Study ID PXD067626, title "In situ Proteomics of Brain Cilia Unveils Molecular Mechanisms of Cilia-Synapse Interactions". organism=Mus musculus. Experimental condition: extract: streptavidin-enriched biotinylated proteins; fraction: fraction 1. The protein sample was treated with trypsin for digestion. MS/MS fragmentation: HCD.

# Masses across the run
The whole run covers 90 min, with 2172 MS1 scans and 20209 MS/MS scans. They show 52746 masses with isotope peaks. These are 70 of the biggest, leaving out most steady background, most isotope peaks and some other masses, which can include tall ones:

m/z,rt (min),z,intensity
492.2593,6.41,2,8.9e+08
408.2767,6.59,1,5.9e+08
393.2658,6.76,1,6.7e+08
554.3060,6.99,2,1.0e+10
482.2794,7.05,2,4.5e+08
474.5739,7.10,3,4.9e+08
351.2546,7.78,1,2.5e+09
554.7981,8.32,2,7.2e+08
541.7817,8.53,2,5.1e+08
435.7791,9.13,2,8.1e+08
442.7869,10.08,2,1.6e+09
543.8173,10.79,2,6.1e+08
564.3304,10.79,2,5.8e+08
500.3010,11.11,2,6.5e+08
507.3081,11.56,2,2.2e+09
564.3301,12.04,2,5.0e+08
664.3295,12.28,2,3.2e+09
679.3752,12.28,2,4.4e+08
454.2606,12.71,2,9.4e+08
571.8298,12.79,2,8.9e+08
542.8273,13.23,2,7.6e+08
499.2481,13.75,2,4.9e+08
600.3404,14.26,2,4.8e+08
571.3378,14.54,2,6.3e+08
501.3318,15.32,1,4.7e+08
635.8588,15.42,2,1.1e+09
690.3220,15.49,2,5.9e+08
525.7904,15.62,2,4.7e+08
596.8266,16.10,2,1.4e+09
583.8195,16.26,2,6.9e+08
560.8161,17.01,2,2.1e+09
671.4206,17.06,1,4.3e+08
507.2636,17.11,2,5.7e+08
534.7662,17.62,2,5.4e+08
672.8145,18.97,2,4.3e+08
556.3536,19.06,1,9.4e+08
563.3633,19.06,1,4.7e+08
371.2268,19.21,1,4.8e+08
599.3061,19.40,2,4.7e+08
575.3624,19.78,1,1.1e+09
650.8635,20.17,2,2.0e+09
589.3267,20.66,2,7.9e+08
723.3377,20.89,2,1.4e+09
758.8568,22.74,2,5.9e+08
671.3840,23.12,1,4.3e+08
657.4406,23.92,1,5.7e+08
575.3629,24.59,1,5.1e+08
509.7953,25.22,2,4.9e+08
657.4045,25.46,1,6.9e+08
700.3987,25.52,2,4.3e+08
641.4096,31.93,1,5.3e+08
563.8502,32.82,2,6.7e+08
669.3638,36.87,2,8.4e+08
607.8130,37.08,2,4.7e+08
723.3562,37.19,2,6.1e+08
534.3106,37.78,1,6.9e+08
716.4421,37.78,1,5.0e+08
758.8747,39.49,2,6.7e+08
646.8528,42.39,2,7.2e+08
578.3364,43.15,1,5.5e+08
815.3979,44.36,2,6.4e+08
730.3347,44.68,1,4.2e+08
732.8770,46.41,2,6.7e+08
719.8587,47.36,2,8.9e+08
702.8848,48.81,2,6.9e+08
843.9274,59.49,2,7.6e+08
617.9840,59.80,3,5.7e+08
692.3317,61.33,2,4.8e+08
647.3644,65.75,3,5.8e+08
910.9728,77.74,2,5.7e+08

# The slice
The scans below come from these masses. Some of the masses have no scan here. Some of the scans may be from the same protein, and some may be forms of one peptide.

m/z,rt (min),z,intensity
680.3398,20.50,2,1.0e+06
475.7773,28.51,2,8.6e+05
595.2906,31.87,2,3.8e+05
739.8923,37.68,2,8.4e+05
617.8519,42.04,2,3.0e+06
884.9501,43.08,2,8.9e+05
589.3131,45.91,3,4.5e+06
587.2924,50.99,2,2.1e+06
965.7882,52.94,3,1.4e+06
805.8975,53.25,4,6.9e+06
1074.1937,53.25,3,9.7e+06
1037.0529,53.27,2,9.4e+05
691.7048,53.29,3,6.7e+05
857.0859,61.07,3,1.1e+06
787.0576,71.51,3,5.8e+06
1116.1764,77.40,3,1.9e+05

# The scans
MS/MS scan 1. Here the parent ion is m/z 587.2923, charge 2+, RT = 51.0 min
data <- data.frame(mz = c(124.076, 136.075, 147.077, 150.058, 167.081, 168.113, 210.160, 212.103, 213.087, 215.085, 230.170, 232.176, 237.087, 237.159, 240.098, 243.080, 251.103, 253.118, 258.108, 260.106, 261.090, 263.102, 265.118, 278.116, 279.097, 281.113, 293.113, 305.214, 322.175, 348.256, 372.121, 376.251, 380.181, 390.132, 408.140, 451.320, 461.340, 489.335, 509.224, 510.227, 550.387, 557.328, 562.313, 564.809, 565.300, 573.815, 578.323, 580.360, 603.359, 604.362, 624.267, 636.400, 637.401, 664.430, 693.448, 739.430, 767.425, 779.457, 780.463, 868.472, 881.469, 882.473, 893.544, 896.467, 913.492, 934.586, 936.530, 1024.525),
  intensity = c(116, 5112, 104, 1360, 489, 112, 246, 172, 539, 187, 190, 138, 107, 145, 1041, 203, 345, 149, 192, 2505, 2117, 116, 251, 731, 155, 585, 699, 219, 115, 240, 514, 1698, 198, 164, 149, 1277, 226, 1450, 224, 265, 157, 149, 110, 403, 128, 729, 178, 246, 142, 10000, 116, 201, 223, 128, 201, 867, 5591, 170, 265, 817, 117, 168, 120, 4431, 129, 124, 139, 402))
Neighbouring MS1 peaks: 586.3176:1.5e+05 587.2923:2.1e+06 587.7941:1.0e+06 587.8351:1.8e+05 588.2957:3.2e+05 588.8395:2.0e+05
Interpreted peaks: 150.058 y1+ +M, 278.116 y2+ +Q, 376.251 b1+ +[TMTpro]-A, 489.335 b2+ +I, 604.362 b3+ +D, 767.425 b4+ +Y, 896.467 b5+ +E, 1024.525 b6+ +Q, 260.106 y2-H2O+, 261.090 y2-NH3+, 390.132 y3-NH3+, 348.256 a1+, 461.340 a2+, 739.430 a4+, 868.472 a5+, 240.098 internal EQ-H2O, 251.103 internal DY-CO, 258.108 internal EQ, 265.118 internal YE-CO, 279.097 internal DY, 293.113 internal YE, 408.140 internal DYE, 136.075 Imm-Y, 305.214 cleaved tag
Sequence: [TMTpro]-AIDYEQM (99%)

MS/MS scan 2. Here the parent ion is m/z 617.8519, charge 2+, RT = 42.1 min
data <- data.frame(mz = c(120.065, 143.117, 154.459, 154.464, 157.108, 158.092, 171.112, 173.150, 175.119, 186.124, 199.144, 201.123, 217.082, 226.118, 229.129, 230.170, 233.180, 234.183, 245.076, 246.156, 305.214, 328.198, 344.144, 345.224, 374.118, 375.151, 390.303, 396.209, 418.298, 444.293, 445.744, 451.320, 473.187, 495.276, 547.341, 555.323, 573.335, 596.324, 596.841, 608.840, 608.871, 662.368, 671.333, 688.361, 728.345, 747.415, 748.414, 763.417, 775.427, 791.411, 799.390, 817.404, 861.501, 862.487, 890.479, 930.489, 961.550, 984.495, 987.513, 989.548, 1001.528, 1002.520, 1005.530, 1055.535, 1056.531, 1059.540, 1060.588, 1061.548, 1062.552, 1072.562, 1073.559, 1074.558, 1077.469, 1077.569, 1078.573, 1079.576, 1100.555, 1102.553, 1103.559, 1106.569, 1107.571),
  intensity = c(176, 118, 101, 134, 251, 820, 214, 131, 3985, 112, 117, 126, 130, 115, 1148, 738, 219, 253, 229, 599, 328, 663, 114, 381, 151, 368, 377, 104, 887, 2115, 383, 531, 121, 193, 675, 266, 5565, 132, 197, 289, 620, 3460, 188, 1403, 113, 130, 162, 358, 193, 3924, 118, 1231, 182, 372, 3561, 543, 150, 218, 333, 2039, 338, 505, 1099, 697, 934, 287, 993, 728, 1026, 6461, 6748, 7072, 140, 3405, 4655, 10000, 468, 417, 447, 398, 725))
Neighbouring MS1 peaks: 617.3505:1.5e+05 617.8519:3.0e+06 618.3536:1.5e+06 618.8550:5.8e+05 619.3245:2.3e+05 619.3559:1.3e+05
Interpreted peaks: 175.119 y1+ +R, 246.156 y2+ +A, 345.224 y3+ +V, 444.293 y4+ +V, 573.335 y5+ +E, 688.361 y6+ +D, 817.404 y7+ +E, 418.298 b1+ +[TMTpro]-L, 547.341 b2+ +E, 662.368 b3+ +D, 791.411 b4+ +E, 890.479 b5+ +V, 989.548 b6+ +V, 1060.588 b7+ +A, 157.108 y1-H2O+, 158.092 y1-NH3+, 229.129 y2-NH3+, 328.198 y3-NH3+, 555.323 y5-H2O+, 671.333 y6-NH3+, 799.390 y7-H2O+, 390.303 a1+, 763.417 a4+, 862.487 a5+, 961.550 a6+, 608.840 precursor-H2O++, 344.144 internal DEV, 374.118 internal EDE, 473.187 internal EDEV, 305.214 cleaved tag
Sequence: [TMTpro]-LEDEVVAR (99%)

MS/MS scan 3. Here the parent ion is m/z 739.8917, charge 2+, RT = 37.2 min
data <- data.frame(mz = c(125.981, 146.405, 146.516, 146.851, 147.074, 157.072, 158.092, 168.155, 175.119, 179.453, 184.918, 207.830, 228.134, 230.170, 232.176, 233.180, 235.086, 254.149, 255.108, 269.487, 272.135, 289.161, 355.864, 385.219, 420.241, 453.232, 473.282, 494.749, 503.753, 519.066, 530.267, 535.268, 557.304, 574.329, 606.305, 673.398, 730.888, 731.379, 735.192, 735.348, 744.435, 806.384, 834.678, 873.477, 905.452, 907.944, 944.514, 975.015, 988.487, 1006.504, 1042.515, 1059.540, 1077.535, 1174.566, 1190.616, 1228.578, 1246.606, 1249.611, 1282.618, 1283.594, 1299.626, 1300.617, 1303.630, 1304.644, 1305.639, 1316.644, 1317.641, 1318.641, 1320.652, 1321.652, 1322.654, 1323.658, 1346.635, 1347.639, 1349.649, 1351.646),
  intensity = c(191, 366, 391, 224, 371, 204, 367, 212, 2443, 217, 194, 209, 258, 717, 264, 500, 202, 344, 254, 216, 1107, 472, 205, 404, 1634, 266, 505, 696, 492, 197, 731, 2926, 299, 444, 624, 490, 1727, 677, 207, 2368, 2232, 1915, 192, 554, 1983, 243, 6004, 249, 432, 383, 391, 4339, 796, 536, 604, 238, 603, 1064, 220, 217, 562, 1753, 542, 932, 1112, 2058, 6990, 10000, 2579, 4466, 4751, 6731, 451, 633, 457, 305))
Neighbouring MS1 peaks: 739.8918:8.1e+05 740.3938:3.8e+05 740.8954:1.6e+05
Interpreted peaks: 175.119 y1+ +R, 289.161 y2+ +N, 473.282 y4+ +AL, 574.329 y5+ +T, 673.398 y6+ +V, 744.435 y7+ +A, 873.477 y8+ +E, 944.514 y9+ +A, 1059.540 y10+ +D, 420.241 b1+ +[TMTpro]-D, 535.268 b2+ +D, 606.305 b3+ +A, 735.348 b4+ +E, 806.384 b5+ +A, 905.452 b6+ +V, 1006.504 b7+ +T, 1077.535 b8+ +A, 1190.616 b9+ +L, 158.092 y1-NH3+, 272.135 y2-NH3+, 385.219 y3-NH3+, 557.304 y5-NH3+, 1042.515 y10-NH3+, 988.487 b7-H2O+, 730.888 precursor-H2O++, 731.379 precursor-NH3++, 228.134 internal LN
Sequence: [TMTpro]-DDAEAVTALNR (99%)

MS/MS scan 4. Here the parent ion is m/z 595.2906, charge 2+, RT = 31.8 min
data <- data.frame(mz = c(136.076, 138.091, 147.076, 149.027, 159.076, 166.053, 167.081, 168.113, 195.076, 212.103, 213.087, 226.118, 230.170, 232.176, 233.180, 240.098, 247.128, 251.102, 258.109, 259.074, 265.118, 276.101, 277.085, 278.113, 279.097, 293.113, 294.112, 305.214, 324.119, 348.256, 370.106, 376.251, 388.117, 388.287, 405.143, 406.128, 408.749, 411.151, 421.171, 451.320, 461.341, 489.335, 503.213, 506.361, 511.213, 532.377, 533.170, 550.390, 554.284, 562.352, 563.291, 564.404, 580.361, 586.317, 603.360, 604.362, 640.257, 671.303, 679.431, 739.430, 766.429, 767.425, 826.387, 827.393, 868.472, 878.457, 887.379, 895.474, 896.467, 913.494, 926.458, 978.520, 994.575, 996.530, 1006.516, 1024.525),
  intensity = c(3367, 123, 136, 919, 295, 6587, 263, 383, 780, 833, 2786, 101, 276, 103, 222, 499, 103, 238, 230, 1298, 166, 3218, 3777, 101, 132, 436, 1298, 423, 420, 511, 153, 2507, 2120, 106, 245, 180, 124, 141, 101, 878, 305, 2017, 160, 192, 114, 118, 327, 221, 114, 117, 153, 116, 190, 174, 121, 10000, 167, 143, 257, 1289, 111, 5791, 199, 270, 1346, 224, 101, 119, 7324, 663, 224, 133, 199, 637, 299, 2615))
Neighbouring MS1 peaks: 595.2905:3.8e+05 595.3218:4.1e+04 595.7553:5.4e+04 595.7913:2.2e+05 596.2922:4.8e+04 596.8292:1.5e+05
Against scan 1, the neutral mass is about 16.00 Da heavier. The peaks in common include scan 1's b1+, b2+, b3+, b4+, b5+ and b6+. Shifted by that mass: scan 1's y1+ to 166.053, y2+ to 294.112.
Interpreted peaks: 166.053 y1+ +M[Oxidation], 294.112 y2+ +Q, 376.251 b1+ +[TMTpro]-A, 489.335 b2+ +I, 604.362 b3+ +D, 767.425 b4+ +Y, 896.467 b5+ +E, 1024.525 b6+ +Q, 276.101 y2-H2O+, 277.085 y2-NH3+, 405.143 y3-H2O+, 406.128 y3-NH3+, 878.457 b5-H2O+, 1006.516 b6-H2O+, 348.256 a1+, 461.341 a2+, 739.430 a4+, 868.472 a5+, 996.530 a6+, 563.291 precursor-CH4SO++, 240.098 internal EQ-H2O, 251.102 internal DY-CO, 258.109 internal EQ, 265.118 internal YE-CO, 279.097 internal DY, 293.113 internal YE, 421.171 internal YEQ, 136.076 Imm-Y, 305.214 cleaved tag
Sequence: [TMTpro]-AIDYEQM[Oxidation] (99%)

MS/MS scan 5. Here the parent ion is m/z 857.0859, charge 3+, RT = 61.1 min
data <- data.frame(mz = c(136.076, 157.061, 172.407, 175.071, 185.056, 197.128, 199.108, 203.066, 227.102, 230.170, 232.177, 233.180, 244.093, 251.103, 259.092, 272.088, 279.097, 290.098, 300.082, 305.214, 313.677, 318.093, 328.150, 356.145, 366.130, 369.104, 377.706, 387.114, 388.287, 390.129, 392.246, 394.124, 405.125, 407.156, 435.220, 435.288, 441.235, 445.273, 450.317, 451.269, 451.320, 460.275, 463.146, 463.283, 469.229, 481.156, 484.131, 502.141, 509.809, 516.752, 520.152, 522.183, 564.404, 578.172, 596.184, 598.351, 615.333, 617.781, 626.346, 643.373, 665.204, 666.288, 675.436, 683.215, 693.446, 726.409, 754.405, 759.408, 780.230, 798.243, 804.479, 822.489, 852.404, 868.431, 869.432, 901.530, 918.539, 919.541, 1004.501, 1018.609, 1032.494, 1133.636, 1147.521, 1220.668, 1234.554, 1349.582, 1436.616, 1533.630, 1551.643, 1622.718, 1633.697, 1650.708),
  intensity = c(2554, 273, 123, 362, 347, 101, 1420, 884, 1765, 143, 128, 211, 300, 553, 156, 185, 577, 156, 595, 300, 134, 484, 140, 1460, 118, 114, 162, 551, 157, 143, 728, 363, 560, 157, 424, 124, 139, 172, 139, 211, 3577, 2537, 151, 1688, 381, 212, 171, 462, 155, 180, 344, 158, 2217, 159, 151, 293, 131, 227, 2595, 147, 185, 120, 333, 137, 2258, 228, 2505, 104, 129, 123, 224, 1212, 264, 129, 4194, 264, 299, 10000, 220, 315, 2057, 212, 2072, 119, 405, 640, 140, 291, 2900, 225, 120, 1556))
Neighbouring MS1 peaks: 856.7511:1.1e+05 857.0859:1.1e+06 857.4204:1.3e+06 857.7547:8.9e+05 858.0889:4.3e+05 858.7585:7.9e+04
Interpreted peaks: 451.320 y1+ +K[TMTpro], 564.404 y2+ +L, 693.446 y3+ +E, 822.489 y4+ +E, 919.541 y5+ +P, 460.275 y5++, 1018.609 y6+ +V, 509.809 y6++, 1133.636 y7+ +D, 1220.668 y8+ +S, 392.246 b1+ +[TMTpro]-S, 463.283 b2+ +A, 626.346 b3+ +Y, 754.405 b4+ +Q, 869.432 b5+ +D, 1032.494 b6+ +Y, 1147.521 b7+ +D, 1234.554 b8+ +S, 1349.582 b9+ +D, 1436.616 b10+ +S, 1551.643 b11+ +D, 1650.708 b12+ +V, 675.436 y3-H2O+, 804.479 y4-H2O+, 901.530 y5-H2O+, 451.269 y5-H2O++, 445.273 b2-H2O+, 852.404 b5-NH3+, 1533.630 b11-H2O+, 435.288 a2+, 598.351 a3+, 726.409 a4+, 1004.501 a6+, 1622.718 a12+, 175.071 internal DS-CO, 185.056 internal DS-H2O, 197.128 internal VP, 199.108 internal PE-CO, 203.066 internal DS, 227.102 internal PE, 244.093 internal QD, 251.103 internal DY-CO, 259.092 internal EE, 272.088 internal SDS-H2O, 279.097 internal DY, 290.098 internal SDS, 300.082 internal DSD-H2O, 318.093 internal DSD, 356.145 internal PEE, 366.130 internal YDS, 394.124 internal DYD, 405.125 internal DSDS, 407.156 internal YQD, 469.229 internal PEEL, 481.156 internal DYDS, 522.183 internal QDYD, 136.076 Imm-Y, 305.214 cleaved tag
Sequence: [TMTpro]-SAYQDYDSDSDVPEELK[TMTpro] (99%)

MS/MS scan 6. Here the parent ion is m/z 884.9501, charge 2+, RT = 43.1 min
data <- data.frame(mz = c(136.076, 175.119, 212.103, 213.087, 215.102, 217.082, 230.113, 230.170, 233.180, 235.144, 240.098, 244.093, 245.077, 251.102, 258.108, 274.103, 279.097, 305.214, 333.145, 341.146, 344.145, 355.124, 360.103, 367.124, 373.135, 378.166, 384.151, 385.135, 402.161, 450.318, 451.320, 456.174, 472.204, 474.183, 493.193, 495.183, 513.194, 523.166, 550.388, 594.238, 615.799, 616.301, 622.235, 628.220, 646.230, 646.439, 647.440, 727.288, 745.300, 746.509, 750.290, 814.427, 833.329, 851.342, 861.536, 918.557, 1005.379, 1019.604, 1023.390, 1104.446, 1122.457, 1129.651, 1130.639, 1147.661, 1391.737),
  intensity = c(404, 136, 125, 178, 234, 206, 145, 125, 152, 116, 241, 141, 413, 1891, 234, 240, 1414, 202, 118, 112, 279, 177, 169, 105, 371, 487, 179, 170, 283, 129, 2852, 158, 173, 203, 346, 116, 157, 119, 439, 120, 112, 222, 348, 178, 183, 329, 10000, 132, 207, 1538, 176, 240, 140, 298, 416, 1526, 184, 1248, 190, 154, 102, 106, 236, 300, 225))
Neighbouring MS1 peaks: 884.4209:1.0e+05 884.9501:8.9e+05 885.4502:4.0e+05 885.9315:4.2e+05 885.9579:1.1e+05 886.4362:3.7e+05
Interpreted peaks: 451.320 y1+ +K[TMTpro], 550.388 y2+ +V, 647.440 y3+ +P, 746.509 y4+ +V, 861.536 y5+ +D, 918.557 y6+ +G, 1019.604 y7+ +T, 1147.661 y8+ +Q, 1391.737 y10+ +DE, 279.097 b2+ +DY, 378.166 b3+ +V, 493.193 b4+ +D, 622.235 b5+ +E, 750.290 b6+ +Q, 851.342 b7+ +T, 1023.390 b9+ +GD, 1122.457 b10+ +V, 1129.651 y8-H2O+, 1130.639 y8-NH3+, 833.329 b7-H2O+, 1005.379 b9-H2O+, 1104.446 b10-H2O+, 251.102 a2+, 594.238 a5+, 212.103 internal QT-H2O, 215.102 internal VD, 217.082 internal DE-CO, 230.113 internal QT, 240.098 internal EQ-H2O, 245.077 internal DE, 258.108 internal EQ, 274.103 internal TGD, 344.145 internal VDE, 355.124 internal DEQ-H2O, 373.135 internal DEQ, 402.161 internal QTGD, 472.204 internal VDEQ, 474.183 internal DEQT, 136.076 Imm-Y, 305.214 cleaved tag
Sequence: DYVDEQTGDVPVK[TMTpro] (99%)

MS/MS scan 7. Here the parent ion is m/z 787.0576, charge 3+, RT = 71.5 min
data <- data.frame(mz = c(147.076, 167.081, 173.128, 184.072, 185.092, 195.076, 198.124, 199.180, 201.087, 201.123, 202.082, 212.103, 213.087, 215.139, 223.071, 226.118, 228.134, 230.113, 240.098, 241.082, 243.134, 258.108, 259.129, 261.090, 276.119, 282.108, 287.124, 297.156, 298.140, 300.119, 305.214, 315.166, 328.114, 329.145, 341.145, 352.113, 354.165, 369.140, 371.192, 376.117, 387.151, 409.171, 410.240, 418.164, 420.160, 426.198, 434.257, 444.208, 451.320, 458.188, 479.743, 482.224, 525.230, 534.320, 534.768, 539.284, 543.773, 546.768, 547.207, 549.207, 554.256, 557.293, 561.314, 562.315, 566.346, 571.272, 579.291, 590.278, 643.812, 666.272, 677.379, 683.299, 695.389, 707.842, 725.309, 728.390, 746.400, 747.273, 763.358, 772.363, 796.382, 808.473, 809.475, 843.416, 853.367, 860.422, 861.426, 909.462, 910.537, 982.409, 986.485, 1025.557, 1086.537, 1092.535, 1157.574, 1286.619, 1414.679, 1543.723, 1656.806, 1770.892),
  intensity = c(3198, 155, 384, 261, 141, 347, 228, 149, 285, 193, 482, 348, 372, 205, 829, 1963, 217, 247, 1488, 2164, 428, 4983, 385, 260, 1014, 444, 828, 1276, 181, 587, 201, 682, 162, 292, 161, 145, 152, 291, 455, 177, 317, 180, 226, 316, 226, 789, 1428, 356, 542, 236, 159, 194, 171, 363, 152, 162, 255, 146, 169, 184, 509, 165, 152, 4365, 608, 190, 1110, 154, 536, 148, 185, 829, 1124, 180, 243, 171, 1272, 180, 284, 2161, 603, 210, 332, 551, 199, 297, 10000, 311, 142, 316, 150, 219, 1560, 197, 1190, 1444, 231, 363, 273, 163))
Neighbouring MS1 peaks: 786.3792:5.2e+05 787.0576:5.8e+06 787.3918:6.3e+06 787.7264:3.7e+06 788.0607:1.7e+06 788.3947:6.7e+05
Interpreted peaks: 147.076 y1+ +Q, 276.119 y2+ +E, 590.278 y5+ +NSI, 434.257 b1+ +[TMTpro]-E, 562.315 b2+ +Q, 746.400 b4+ +PS, 861.426 b5+ +D, 1086.537 b7+ +PQ, 1157.574 b8+ +A, 1286.619 b9+ +E, 1414.679 b10+ +Q, 1543.723 b11+ +E, 1656.806 b12+ +L, 258.108 y2-H2O+, 371.192 y3-H2O+, 728.390 b4-H2O+, 843.416 b5-H2O+, 534.320 a2+, 167.081 internal PS-H2O, 173.128 internal SI-CO, 184.072 internal NS-H2O, 185.092 internal PS, 198.124 internal QP-CO, 201.087 internal AE, 201.123 internal SI, 202.082 internal NS, 213.087 internal DP, 215.139 internal EL-CO, 226.118 internal QP, 228.134 internal IN, 243.134 internal EL, 282.108 internal PSD-H2O, 297.156 internal PQA, 300.119 internal PSD, 315.166 internal INS, 329.145 internal QAE, 341.145 internal DPQ, 369.140 internal EQE-H2O, 387.151 internal EQE, 426.198 internal PQAE, 444.208 internal NSIE, 458.188 internal AEQE, 525.230 internal PSDPQ, 554.256 internal PQAEQ, 683.299 internal PQAEQE, 305.214 cleaved tag
Sequence: [TMTpro]-EQPSDPQAEQELINSIEQ (99%)

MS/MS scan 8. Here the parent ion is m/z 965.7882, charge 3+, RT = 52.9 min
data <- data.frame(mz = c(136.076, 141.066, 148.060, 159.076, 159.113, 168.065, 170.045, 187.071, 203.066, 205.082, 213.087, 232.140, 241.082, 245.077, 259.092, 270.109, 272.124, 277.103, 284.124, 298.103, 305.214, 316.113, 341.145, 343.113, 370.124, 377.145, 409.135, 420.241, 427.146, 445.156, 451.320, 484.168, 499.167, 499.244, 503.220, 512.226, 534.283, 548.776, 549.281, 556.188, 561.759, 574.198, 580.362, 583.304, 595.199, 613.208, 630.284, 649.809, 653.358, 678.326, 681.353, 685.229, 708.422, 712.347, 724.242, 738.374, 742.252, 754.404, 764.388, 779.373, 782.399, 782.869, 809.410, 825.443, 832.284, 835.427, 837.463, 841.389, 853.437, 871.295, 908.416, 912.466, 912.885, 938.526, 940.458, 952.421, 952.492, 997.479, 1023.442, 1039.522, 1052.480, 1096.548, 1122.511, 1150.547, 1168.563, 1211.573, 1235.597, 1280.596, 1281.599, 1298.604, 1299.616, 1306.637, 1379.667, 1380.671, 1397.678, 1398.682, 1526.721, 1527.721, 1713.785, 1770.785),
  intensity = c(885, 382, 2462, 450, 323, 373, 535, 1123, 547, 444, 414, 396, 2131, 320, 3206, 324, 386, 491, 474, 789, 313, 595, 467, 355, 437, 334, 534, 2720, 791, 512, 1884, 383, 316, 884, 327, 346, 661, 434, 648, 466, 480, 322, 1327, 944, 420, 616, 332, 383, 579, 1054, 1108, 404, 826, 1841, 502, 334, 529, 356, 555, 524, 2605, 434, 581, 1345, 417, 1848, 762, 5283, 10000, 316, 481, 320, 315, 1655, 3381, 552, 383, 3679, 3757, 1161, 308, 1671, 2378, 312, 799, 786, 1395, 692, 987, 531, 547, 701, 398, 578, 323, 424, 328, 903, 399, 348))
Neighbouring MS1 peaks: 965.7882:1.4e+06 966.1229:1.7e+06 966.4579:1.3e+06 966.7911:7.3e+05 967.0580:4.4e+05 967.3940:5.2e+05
Interpreted peaks: 451.320 y1+ +K[TMTpro], 580.362 y2+ +E, 708.422 y3+ +Q, 837.463 y4+ +E, 952.492 y5+ +D, 1039.522 y6+ +S, 1168.563 y7+ +E, 420.241 b1+ +[TMTpro]-D, 549.281 b2+ +E, 678.326 b3+ +E, 779.373 b4+ +T, 908.416 b5+ +E, 1023.442 b6+ +D, 1122.511 b7+ +V, 1235.597 b8+ +L, 1306.637 b9+ +A, 1150.547 y7-H2O+, 136.076 Imm-Y, 305.214 cleaved tag
Sequence: [TMTpro]-DEETEDVLASNGYESDEQEK[TMTpro] (99%)

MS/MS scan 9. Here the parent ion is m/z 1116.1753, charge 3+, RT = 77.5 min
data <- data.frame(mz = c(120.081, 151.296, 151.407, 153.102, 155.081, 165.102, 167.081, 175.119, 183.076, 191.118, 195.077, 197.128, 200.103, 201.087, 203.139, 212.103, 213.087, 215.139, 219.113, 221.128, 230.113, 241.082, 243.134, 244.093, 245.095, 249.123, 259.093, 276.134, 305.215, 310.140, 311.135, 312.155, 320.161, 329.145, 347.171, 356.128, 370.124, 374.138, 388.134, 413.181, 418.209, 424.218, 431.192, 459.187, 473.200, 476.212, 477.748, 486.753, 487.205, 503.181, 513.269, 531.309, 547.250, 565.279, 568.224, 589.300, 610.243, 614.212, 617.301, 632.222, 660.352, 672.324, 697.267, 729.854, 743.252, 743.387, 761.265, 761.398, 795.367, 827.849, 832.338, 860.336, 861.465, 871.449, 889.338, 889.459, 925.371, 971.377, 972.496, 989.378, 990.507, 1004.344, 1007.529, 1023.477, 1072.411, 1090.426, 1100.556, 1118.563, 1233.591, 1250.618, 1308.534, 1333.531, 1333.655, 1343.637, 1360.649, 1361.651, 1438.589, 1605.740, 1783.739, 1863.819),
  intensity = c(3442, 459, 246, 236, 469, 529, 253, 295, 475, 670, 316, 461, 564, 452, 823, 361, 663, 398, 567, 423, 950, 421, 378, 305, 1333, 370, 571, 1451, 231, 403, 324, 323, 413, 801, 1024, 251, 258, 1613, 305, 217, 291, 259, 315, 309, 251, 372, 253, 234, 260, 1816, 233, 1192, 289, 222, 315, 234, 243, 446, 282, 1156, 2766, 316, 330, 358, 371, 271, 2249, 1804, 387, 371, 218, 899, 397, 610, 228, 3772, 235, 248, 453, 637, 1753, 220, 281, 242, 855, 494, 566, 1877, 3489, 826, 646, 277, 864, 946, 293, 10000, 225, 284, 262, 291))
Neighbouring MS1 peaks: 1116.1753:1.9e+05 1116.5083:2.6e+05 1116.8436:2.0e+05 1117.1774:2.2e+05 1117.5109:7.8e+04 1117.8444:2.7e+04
Interpreted peaks: 203.139 y2+ +IA, 531.309 b2+ +[TMTpro]-PE, 660.352 b3+ +E, 761.398 b4+ +T, 889.459 b5+ +Q, 990.507 b6+ +T, 1118.563 b7+ +Q, 1233.591 b8+ +D, 1361.651 b9+ +Q, 1605.740 b11+ +PM[Oxidation], 1863.819 b13+ +EE, 513.269 y5-H2O+, 743.387 b4-H2O+, 871.449 b5-H2O+, 972.496 b6-H2O+, 1100.556 b7-H2O+, 1343.637 b9-H2O+, 861.465 a5+, 1333.655 a9+, 183.076 internal AE-H2O, 191.118 internal FA-CO, 200.103 internal QA, 201.087 internal AE, 212.103 internal TQ-H2O, 215.139 internal EI-CO, 219.113 internal FA, 221.128 internal TF-CO, 230.113 internal TQ, 241.082 internal EE-H2O, 243.134 internal EI, 244.093 internal QD, 245.095 internal PM[Oxidation], 249.123 internal TF, 259.093 internal EE, 276.134 internal FQ, 311.135 internal QAE-H2O, 320.161 internal TFA, 329.145 internal QAE, 347.171 internal AFQ, 356.128 internal PM[Oxidation]E-H2O, 370.124 internal EEE-H2O, 374.138 internal PM[Oxidation]E, 388.134 internal EEE, 418.209 internal AFQA, 473.200 internal QTQD, 476.212 internal FQAE, 487.205 internal EEEV, 503.181 internal PM[Oxidation]EE, 632.222 internal PM[Oxidation]EEE, 761.265 internal PM[Oxidation]EEEE, 120.081 Imm-F, 305.215 cleaved tag
Sequence: [TMTpro]-PEETQTQDQPM[Oxidation]EEEEVETFAFQAEIA (90%)

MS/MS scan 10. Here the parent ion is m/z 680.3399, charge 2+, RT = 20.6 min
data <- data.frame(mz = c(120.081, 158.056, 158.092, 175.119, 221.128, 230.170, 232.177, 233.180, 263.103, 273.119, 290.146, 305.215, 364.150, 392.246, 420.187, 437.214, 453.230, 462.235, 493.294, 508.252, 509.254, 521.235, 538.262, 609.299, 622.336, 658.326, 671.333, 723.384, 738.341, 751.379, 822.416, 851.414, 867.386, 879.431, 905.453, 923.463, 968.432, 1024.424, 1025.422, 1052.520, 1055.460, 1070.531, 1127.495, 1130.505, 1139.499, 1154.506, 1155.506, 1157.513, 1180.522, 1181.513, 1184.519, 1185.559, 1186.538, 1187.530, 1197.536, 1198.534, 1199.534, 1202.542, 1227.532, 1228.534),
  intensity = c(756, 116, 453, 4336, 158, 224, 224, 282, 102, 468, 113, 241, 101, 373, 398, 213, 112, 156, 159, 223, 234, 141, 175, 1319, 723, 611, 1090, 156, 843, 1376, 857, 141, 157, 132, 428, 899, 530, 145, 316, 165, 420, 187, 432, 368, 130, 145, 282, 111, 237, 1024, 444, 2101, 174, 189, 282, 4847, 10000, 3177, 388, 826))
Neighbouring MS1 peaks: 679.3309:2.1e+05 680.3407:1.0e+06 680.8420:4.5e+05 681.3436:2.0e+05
Interpreted peaks: 175.119 y1+ +R, 290.146 y2+ +D, 437.214 y3+ +F, 538.262 y4+ +T, 609.299 y5+ +A, 738.341 y6+ +E, 867.386 y7+ +E, 968.432 y8+ +T, 392.246 b1+ +[TMTpro]-S, 493.294 b2+ +T, 622.336 b3+ +E, 751.379 b4+ +E, 822.416 b5+ +A, 923.463 b6+ +T, 1070.531 b7+ +F, 1185.559 b8+ +D, 158.092 y1-NH3+, 273.119 y2-NH3+, 420.187 y3-NH3+, 521.235 y4-NH3+, 905.453 b6-H2O+, 1052.520 b7-H2O+, 723.384 a4+, 671.333 precursor-H2O++, 263.103 internal FD, 364.150 internal TFD, 120.081 Imm-F, 305.215 cleaved tag
Sequence: [TMTpro]-STEEATFDR (99%)

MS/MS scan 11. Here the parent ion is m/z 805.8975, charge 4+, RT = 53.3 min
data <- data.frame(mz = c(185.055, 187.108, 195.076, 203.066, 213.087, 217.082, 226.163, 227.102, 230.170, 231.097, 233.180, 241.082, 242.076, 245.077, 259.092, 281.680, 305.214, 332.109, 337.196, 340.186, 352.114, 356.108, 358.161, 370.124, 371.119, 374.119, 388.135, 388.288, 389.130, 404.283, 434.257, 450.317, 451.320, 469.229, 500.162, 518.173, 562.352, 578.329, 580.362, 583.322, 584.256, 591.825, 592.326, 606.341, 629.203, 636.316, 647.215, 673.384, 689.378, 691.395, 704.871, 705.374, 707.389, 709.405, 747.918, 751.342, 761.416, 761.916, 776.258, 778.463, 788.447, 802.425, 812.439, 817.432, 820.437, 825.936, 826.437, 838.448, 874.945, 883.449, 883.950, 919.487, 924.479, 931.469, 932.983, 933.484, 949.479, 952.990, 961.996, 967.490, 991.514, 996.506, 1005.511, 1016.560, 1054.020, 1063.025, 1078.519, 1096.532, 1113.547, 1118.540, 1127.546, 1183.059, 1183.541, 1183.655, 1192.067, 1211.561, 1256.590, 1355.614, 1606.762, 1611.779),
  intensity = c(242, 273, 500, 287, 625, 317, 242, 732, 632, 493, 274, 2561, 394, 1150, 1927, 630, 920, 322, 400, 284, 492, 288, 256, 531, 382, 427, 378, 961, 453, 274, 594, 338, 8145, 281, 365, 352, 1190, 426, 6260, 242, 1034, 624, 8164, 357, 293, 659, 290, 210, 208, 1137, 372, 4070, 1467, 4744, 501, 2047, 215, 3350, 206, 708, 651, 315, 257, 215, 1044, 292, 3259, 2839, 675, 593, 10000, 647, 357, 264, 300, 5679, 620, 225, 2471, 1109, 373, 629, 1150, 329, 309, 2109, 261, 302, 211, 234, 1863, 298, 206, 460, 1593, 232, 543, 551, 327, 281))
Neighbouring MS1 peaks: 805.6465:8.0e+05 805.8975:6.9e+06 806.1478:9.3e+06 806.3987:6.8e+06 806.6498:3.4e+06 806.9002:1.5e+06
Interpreted peaks: 451.320 y1+ +K[TMTpro], 226.163 y1++, 580.362 y2+ +E, 709.405 y3+ +E, 838.448 y4+ +E, 967.490 y5+ +E, 1096.532 y6+ +E, 1211.561 y7+ +D, 1355.614 y9+ +GS, 434.257 b1+ +[TMTpro]-E, 636.316 b3+ +SD, 751.342 b4+ +D, 1183.655 b5+ +K[TMTpro], 592.326 b5++, 705.374 b7++ +PE, 761.916 b8++ +I, 826.437 b9++ +E, 883.950 b10++ +D, 933.484 b11++ +V, 961.996 b12++ +G, 1005.511 b13++ +S, 1063.025 b14++ +D, 1127.546 b15++ +E, 1192.067 b16++ +E, 1256.590 b17++ +E, 562.352 y2-H2O+, 281.680 y2-H2O++, 691.395 y3-H2O+, 820.437 y4-H2O+, 949.479 y5-H2O+, 1078.519 y6-H2O+, 583.322 b5-H2O++, 817.432 b9-H2O++, 874.945 b10-H2O++, 924.479 b11-H2O++, 952.990 b12-H2O++, 996.506 b13-H2O++, 1054.020 b14-H2O++, 1118.540 b15-H2O++, 1183.059 b16-H2O++, 185.055 internal SD-H2O, 203.066 internal SD, 217.082 internal ED-CO, 227.102 internal PE, 231.097 internal EE-CO, 241.082 internal EE-H2O, 245.077 internal ED, 259.092 internal EE, 332.109 internal SDE, 340.186 internal PEI, 356.108 internal DEE-H2O, 358.161 internal IED, 370.124 internal EEE-H2O, 374.119 internal DEE, 388.135 internal EEE, 389.130 internal GSDE, 469.229 internal PEIE, 584.256 internal PEIED, 305.214 cleaved tag
Sequence: [TMTpro]-ESDDK[TMTpro]PEIEDVGSDEEEEEK[TMTpro] (99%)

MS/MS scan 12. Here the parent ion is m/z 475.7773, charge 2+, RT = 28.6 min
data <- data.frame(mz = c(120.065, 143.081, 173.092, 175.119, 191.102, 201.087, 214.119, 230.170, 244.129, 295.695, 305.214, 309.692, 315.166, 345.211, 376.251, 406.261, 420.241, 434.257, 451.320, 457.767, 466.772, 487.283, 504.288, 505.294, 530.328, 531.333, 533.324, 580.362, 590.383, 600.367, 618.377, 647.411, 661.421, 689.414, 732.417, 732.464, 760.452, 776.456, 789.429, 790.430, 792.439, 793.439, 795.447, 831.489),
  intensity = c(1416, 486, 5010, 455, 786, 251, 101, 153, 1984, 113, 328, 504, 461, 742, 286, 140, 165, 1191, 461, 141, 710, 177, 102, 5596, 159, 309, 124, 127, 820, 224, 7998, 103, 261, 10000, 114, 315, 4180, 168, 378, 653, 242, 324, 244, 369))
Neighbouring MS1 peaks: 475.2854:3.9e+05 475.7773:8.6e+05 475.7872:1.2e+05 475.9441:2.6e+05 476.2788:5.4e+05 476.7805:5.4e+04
Interpreted peaks: 120.065 y1+ +T, 191.102 y2+ +A, 434.257 b1+ +[TMTpro]-E, 505.294 b2+ +A, 618.377 b3+ +I, 689.414 b4+ +A, 760.452 b5+ +A, 831.489 b6+ +A, 173.092 y2-H2O+, 244.129 y3-H2O+, 315.166 y4-H2O+, 487.283 b2-H2O+, 600.367 b3-H2O+, 406.261 a1+, 590.383 a3+, 661.421 a4+, 466.772 precursor-H2O++, 143.081 internal AA, 214.119 internal AAA, 305.214 cleaved tag
Sequence: [TMTpro]-EAIAAAT (50%); alternatively [TMTpro]-EALAAAT (50%)
The sequence fits with Ile and with Leu.

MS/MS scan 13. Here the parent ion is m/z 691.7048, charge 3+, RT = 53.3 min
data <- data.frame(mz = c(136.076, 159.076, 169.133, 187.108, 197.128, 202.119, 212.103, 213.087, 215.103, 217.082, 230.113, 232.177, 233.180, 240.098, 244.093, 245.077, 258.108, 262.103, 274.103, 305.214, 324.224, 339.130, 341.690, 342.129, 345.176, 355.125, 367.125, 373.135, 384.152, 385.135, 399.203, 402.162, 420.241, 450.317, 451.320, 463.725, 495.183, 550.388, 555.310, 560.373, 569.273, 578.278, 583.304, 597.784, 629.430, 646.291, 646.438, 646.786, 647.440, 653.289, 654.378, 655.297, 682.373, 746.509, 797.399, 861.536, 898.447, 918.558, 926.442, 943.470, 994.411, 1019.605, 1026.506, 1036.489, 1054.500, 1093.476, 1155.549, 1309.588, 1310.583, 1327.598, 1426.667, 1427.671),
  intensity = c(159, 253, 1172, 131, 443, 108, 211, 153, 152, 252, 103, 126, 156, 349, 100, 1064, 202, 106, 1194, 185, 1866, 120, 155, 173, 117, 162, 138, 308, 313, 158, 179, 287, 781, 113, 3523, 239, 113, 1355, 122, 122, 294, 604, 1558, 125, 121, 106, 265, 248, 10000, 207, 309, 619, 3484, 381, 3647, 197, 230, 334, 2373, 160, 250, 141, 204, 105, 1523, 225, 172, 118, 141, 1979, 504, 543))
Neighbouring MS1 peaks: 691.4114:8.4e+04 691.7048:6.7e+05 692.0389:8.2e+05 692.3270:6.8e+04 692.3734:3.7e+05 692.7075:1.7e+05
Compared with scan 6, this peptide measures about 304.21 Da heavier. The peaks in common include that scan's y1+, y2+, y3+, y4+, y5+, y6+ and y7+. Shifted by that mass: scan 6's b2+ to 583.304, b3+ to 682.373, b4+ to 797.399, b5+ to 926.442, b6+ to 1054.500.
Interpreted peaks: 451.320 y1+ +K[TMTpro], 550.388 y2+ +V, 647.440 y3+ +P, 324.224 y3++, 746.509 y4+ +V, 861.536 y5+ +D, 918.558 y6+ +G, 1019.605 y7+ +T, 420.241 b1+ +[TMTpro]-D, 583.304 b2+ +Y, 682.373 b3+ +V, 797.399 b4+ +D, 926.442 b5+ +E, 1054.500 b6+ +Q, 1155.549 b7+ +T, 1327.598 b9+ +GD, 1426.667 b10+ +V, 629.430 y3-H2O+, 1036.489 b6-H2O+, 1309.588 b9-H2O+, 555.310 a2+, 654.378 a3+, 898.447 a5+, 1026.506 a6+, 159.076 internal TG, 169.133 internal VP-CO, 187.108 internal VD-CO, 197.128 internal VP, 202.119 internal QT-CO, 212.103 internal QT-H2O, 215.103 internal VD, 217.082 internal DE-CO, 230.113 internal QT, 240.098 internal EQ-H2O, 245.077 internal DE, 258.108 internal EQ, 274.103 internal TGD, 355.125 internal DEQ-H2O, 373.135 internal DEQ, 402.162 internal QTGD, 136.076 Imm-Y, 305.214 cleaved tag, 1310.583 b9-H2O+ isotope, 1427.671 b10+ isotope
Sequence: [TMTpro]-DYVDEQTGDVPVK[TMTpro] (99%)

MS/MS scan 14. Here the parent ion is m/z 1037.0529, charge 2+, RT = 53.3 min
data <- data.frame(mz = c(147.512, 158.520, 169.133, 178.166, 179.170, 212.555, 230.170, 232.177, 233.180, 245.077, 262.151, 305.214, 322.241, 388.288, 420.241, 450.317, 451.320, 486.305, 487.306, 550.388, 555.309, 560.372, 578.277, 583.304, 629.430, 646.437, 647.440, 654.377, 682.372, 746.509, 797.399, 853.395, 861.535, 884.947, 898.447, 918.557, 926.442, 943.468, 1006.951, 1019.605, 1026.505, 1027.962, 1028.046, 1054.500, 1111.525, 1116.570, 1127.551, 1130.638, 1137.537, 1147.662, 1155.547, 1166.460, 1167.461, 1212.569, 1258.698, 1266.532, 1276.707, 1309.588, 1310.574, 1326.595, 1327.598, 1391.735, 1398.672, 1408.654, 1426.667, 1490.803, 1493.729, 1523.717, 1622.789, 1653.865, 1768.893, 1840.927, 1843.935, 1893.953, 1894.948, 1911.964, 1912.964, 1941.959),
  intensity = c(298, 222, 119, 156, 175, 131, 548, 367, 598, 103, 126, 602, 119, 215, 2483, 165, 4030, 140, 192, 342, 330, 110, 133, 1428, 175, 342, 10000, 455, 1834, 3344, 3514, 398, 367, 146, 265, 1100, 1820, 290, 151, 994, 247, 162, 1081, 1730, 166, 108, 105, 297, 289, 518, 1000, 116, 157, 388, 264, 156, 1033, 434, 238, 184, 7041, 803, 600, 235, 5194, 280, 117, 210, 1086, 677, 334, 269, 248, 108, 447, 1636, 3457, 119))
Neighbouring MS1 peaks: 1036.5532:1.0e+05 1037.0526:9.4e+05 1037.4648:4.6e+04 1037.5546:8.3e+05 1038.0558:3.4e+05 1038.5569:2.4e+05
The same neutral mass as scan 13, at another charge and at about the same time. Recurring here: that scan's b10+, y1+, y2+, y3+, y4+, y5+, y6+ and y7+.
Interpreted peaks: 451.320 y1+ +K[TMTpro], 550.388 y2+ +V, 647.440 y3+ +P, 746.509 y4+ +V, 861.535 y5+ +D, 918.557 y6+ +G, 1019.605 y7+ +T, 1147.662 y8+ +Q, 1276.707 y9+ +E, 1391.735 y10+ +D, 1490.803 y11+ +V, 1653.865 y12+ +Y, 420.241 b1+ +[TMTpro]-D, 583.304 b2+ +Y, 682.372 b3+ +V, 797.399 b4+ +D, 926.442 b5+ +E, 1054.500 b6+ +Q, 1155.547 b7+ +T, 1212.569 b8+ +G, 1327.598 b9+ +D, 1426.667 b10+ +V, 1523.717 b11+ +P, 1622.789 b12+ +V, 629.430 y3-H2O+, 1130.638 y8-NH3+, 1258.698 y9-H2O+, 1137.537 b7-H2O+, 1309.588 b9-H2O+, 1310.574 b9-NH3+, 1408.654 b10-H2O+, 555.309 a2+, 654.377 a3+, 898.447 a5+, 1026.505 a6+, 1127.551 a7+, 1398.672 a10+, 1028.046 precursor-H2O++, 245.077 internal DE, 305.214 cleaved tag
Sequence: [TMTpro]-DYVDEQTGDVPVK[TMTpro] (99%)

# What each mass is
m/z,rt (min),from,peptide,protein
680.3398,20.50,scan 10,[TMTpro]-STEEATFDR,Vps50
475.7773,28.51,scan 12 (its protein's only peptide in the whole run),[TMTpro]-EAIAAAT (I or L uncertain),Bloc1s1 (or a close relative) (rests on one peptide)
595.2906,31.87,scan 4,[TMTpro]-AIDYEQM[Oxidation],Vps50
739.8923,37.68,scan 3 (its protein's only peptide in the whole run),[TMTpro]-DDAEAVTALNR,Tbc1d8b (rests on one peptide)
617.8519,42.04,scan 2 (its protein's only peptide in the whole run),[TMTpro]-LEDEVVAR,Chd8 (rests on one peptide)
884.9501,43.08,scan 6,DYVDEQTGDVPVK[TMTpro],Vps50
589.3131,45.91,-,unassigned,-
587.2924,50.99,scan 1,[TMTpro]-AIDYEQM,Vps50
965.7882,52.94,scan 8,[TMTpro]-DEETEDVLASNGYESDEQEK[TMTpro],Vps50
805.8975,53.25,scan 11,[TMTpro]-ESDDK[TMTpro]PEIEDVGSDEEEEEK[TMTpro],Hsp90aa1
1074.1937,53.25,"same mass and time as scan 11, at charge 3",[TMTpro]-ESDDK[TMTpro]PEIEDVGSDEEEEEK[TMTpro],Hsp90aa1
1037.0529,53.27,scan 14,[TMTpro]-DYVDEQTGDVPVK[TMTpro],Vps50
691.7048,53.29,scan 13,[TMTpro]-DYVDEQTGDVPVK[TMTpro],Vps50
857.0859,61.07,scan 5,[TMTpro]-SAYQDYDSDSDVPEELK[TMTpro],Vps50
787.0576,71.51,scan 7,[TMTpro]-EQPSDPQAEQELINSIEQ,Vps50
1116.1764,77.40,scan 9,[TMTpro]-PEETQTQDQPM[Oxidation]EEEEVETFAFQAEIA,Hsp90aa1

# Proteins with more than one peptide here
- Scans 1, 4, 5, 6, 7, 8, 10, 13 and 14: 6 peptides of Syndetin (Vps50, Q8CI71). These scans cover residues 42-59, 365-373, 532-568, 570-582 and 788-794 of its 964 residues.
- Scans 9 and 11: 2 peptides of Heat shock protein HSP 90-alpha (Hsp90aa1, P07901). These scans cover residues 2-27 and 251-270 of its 733 residues.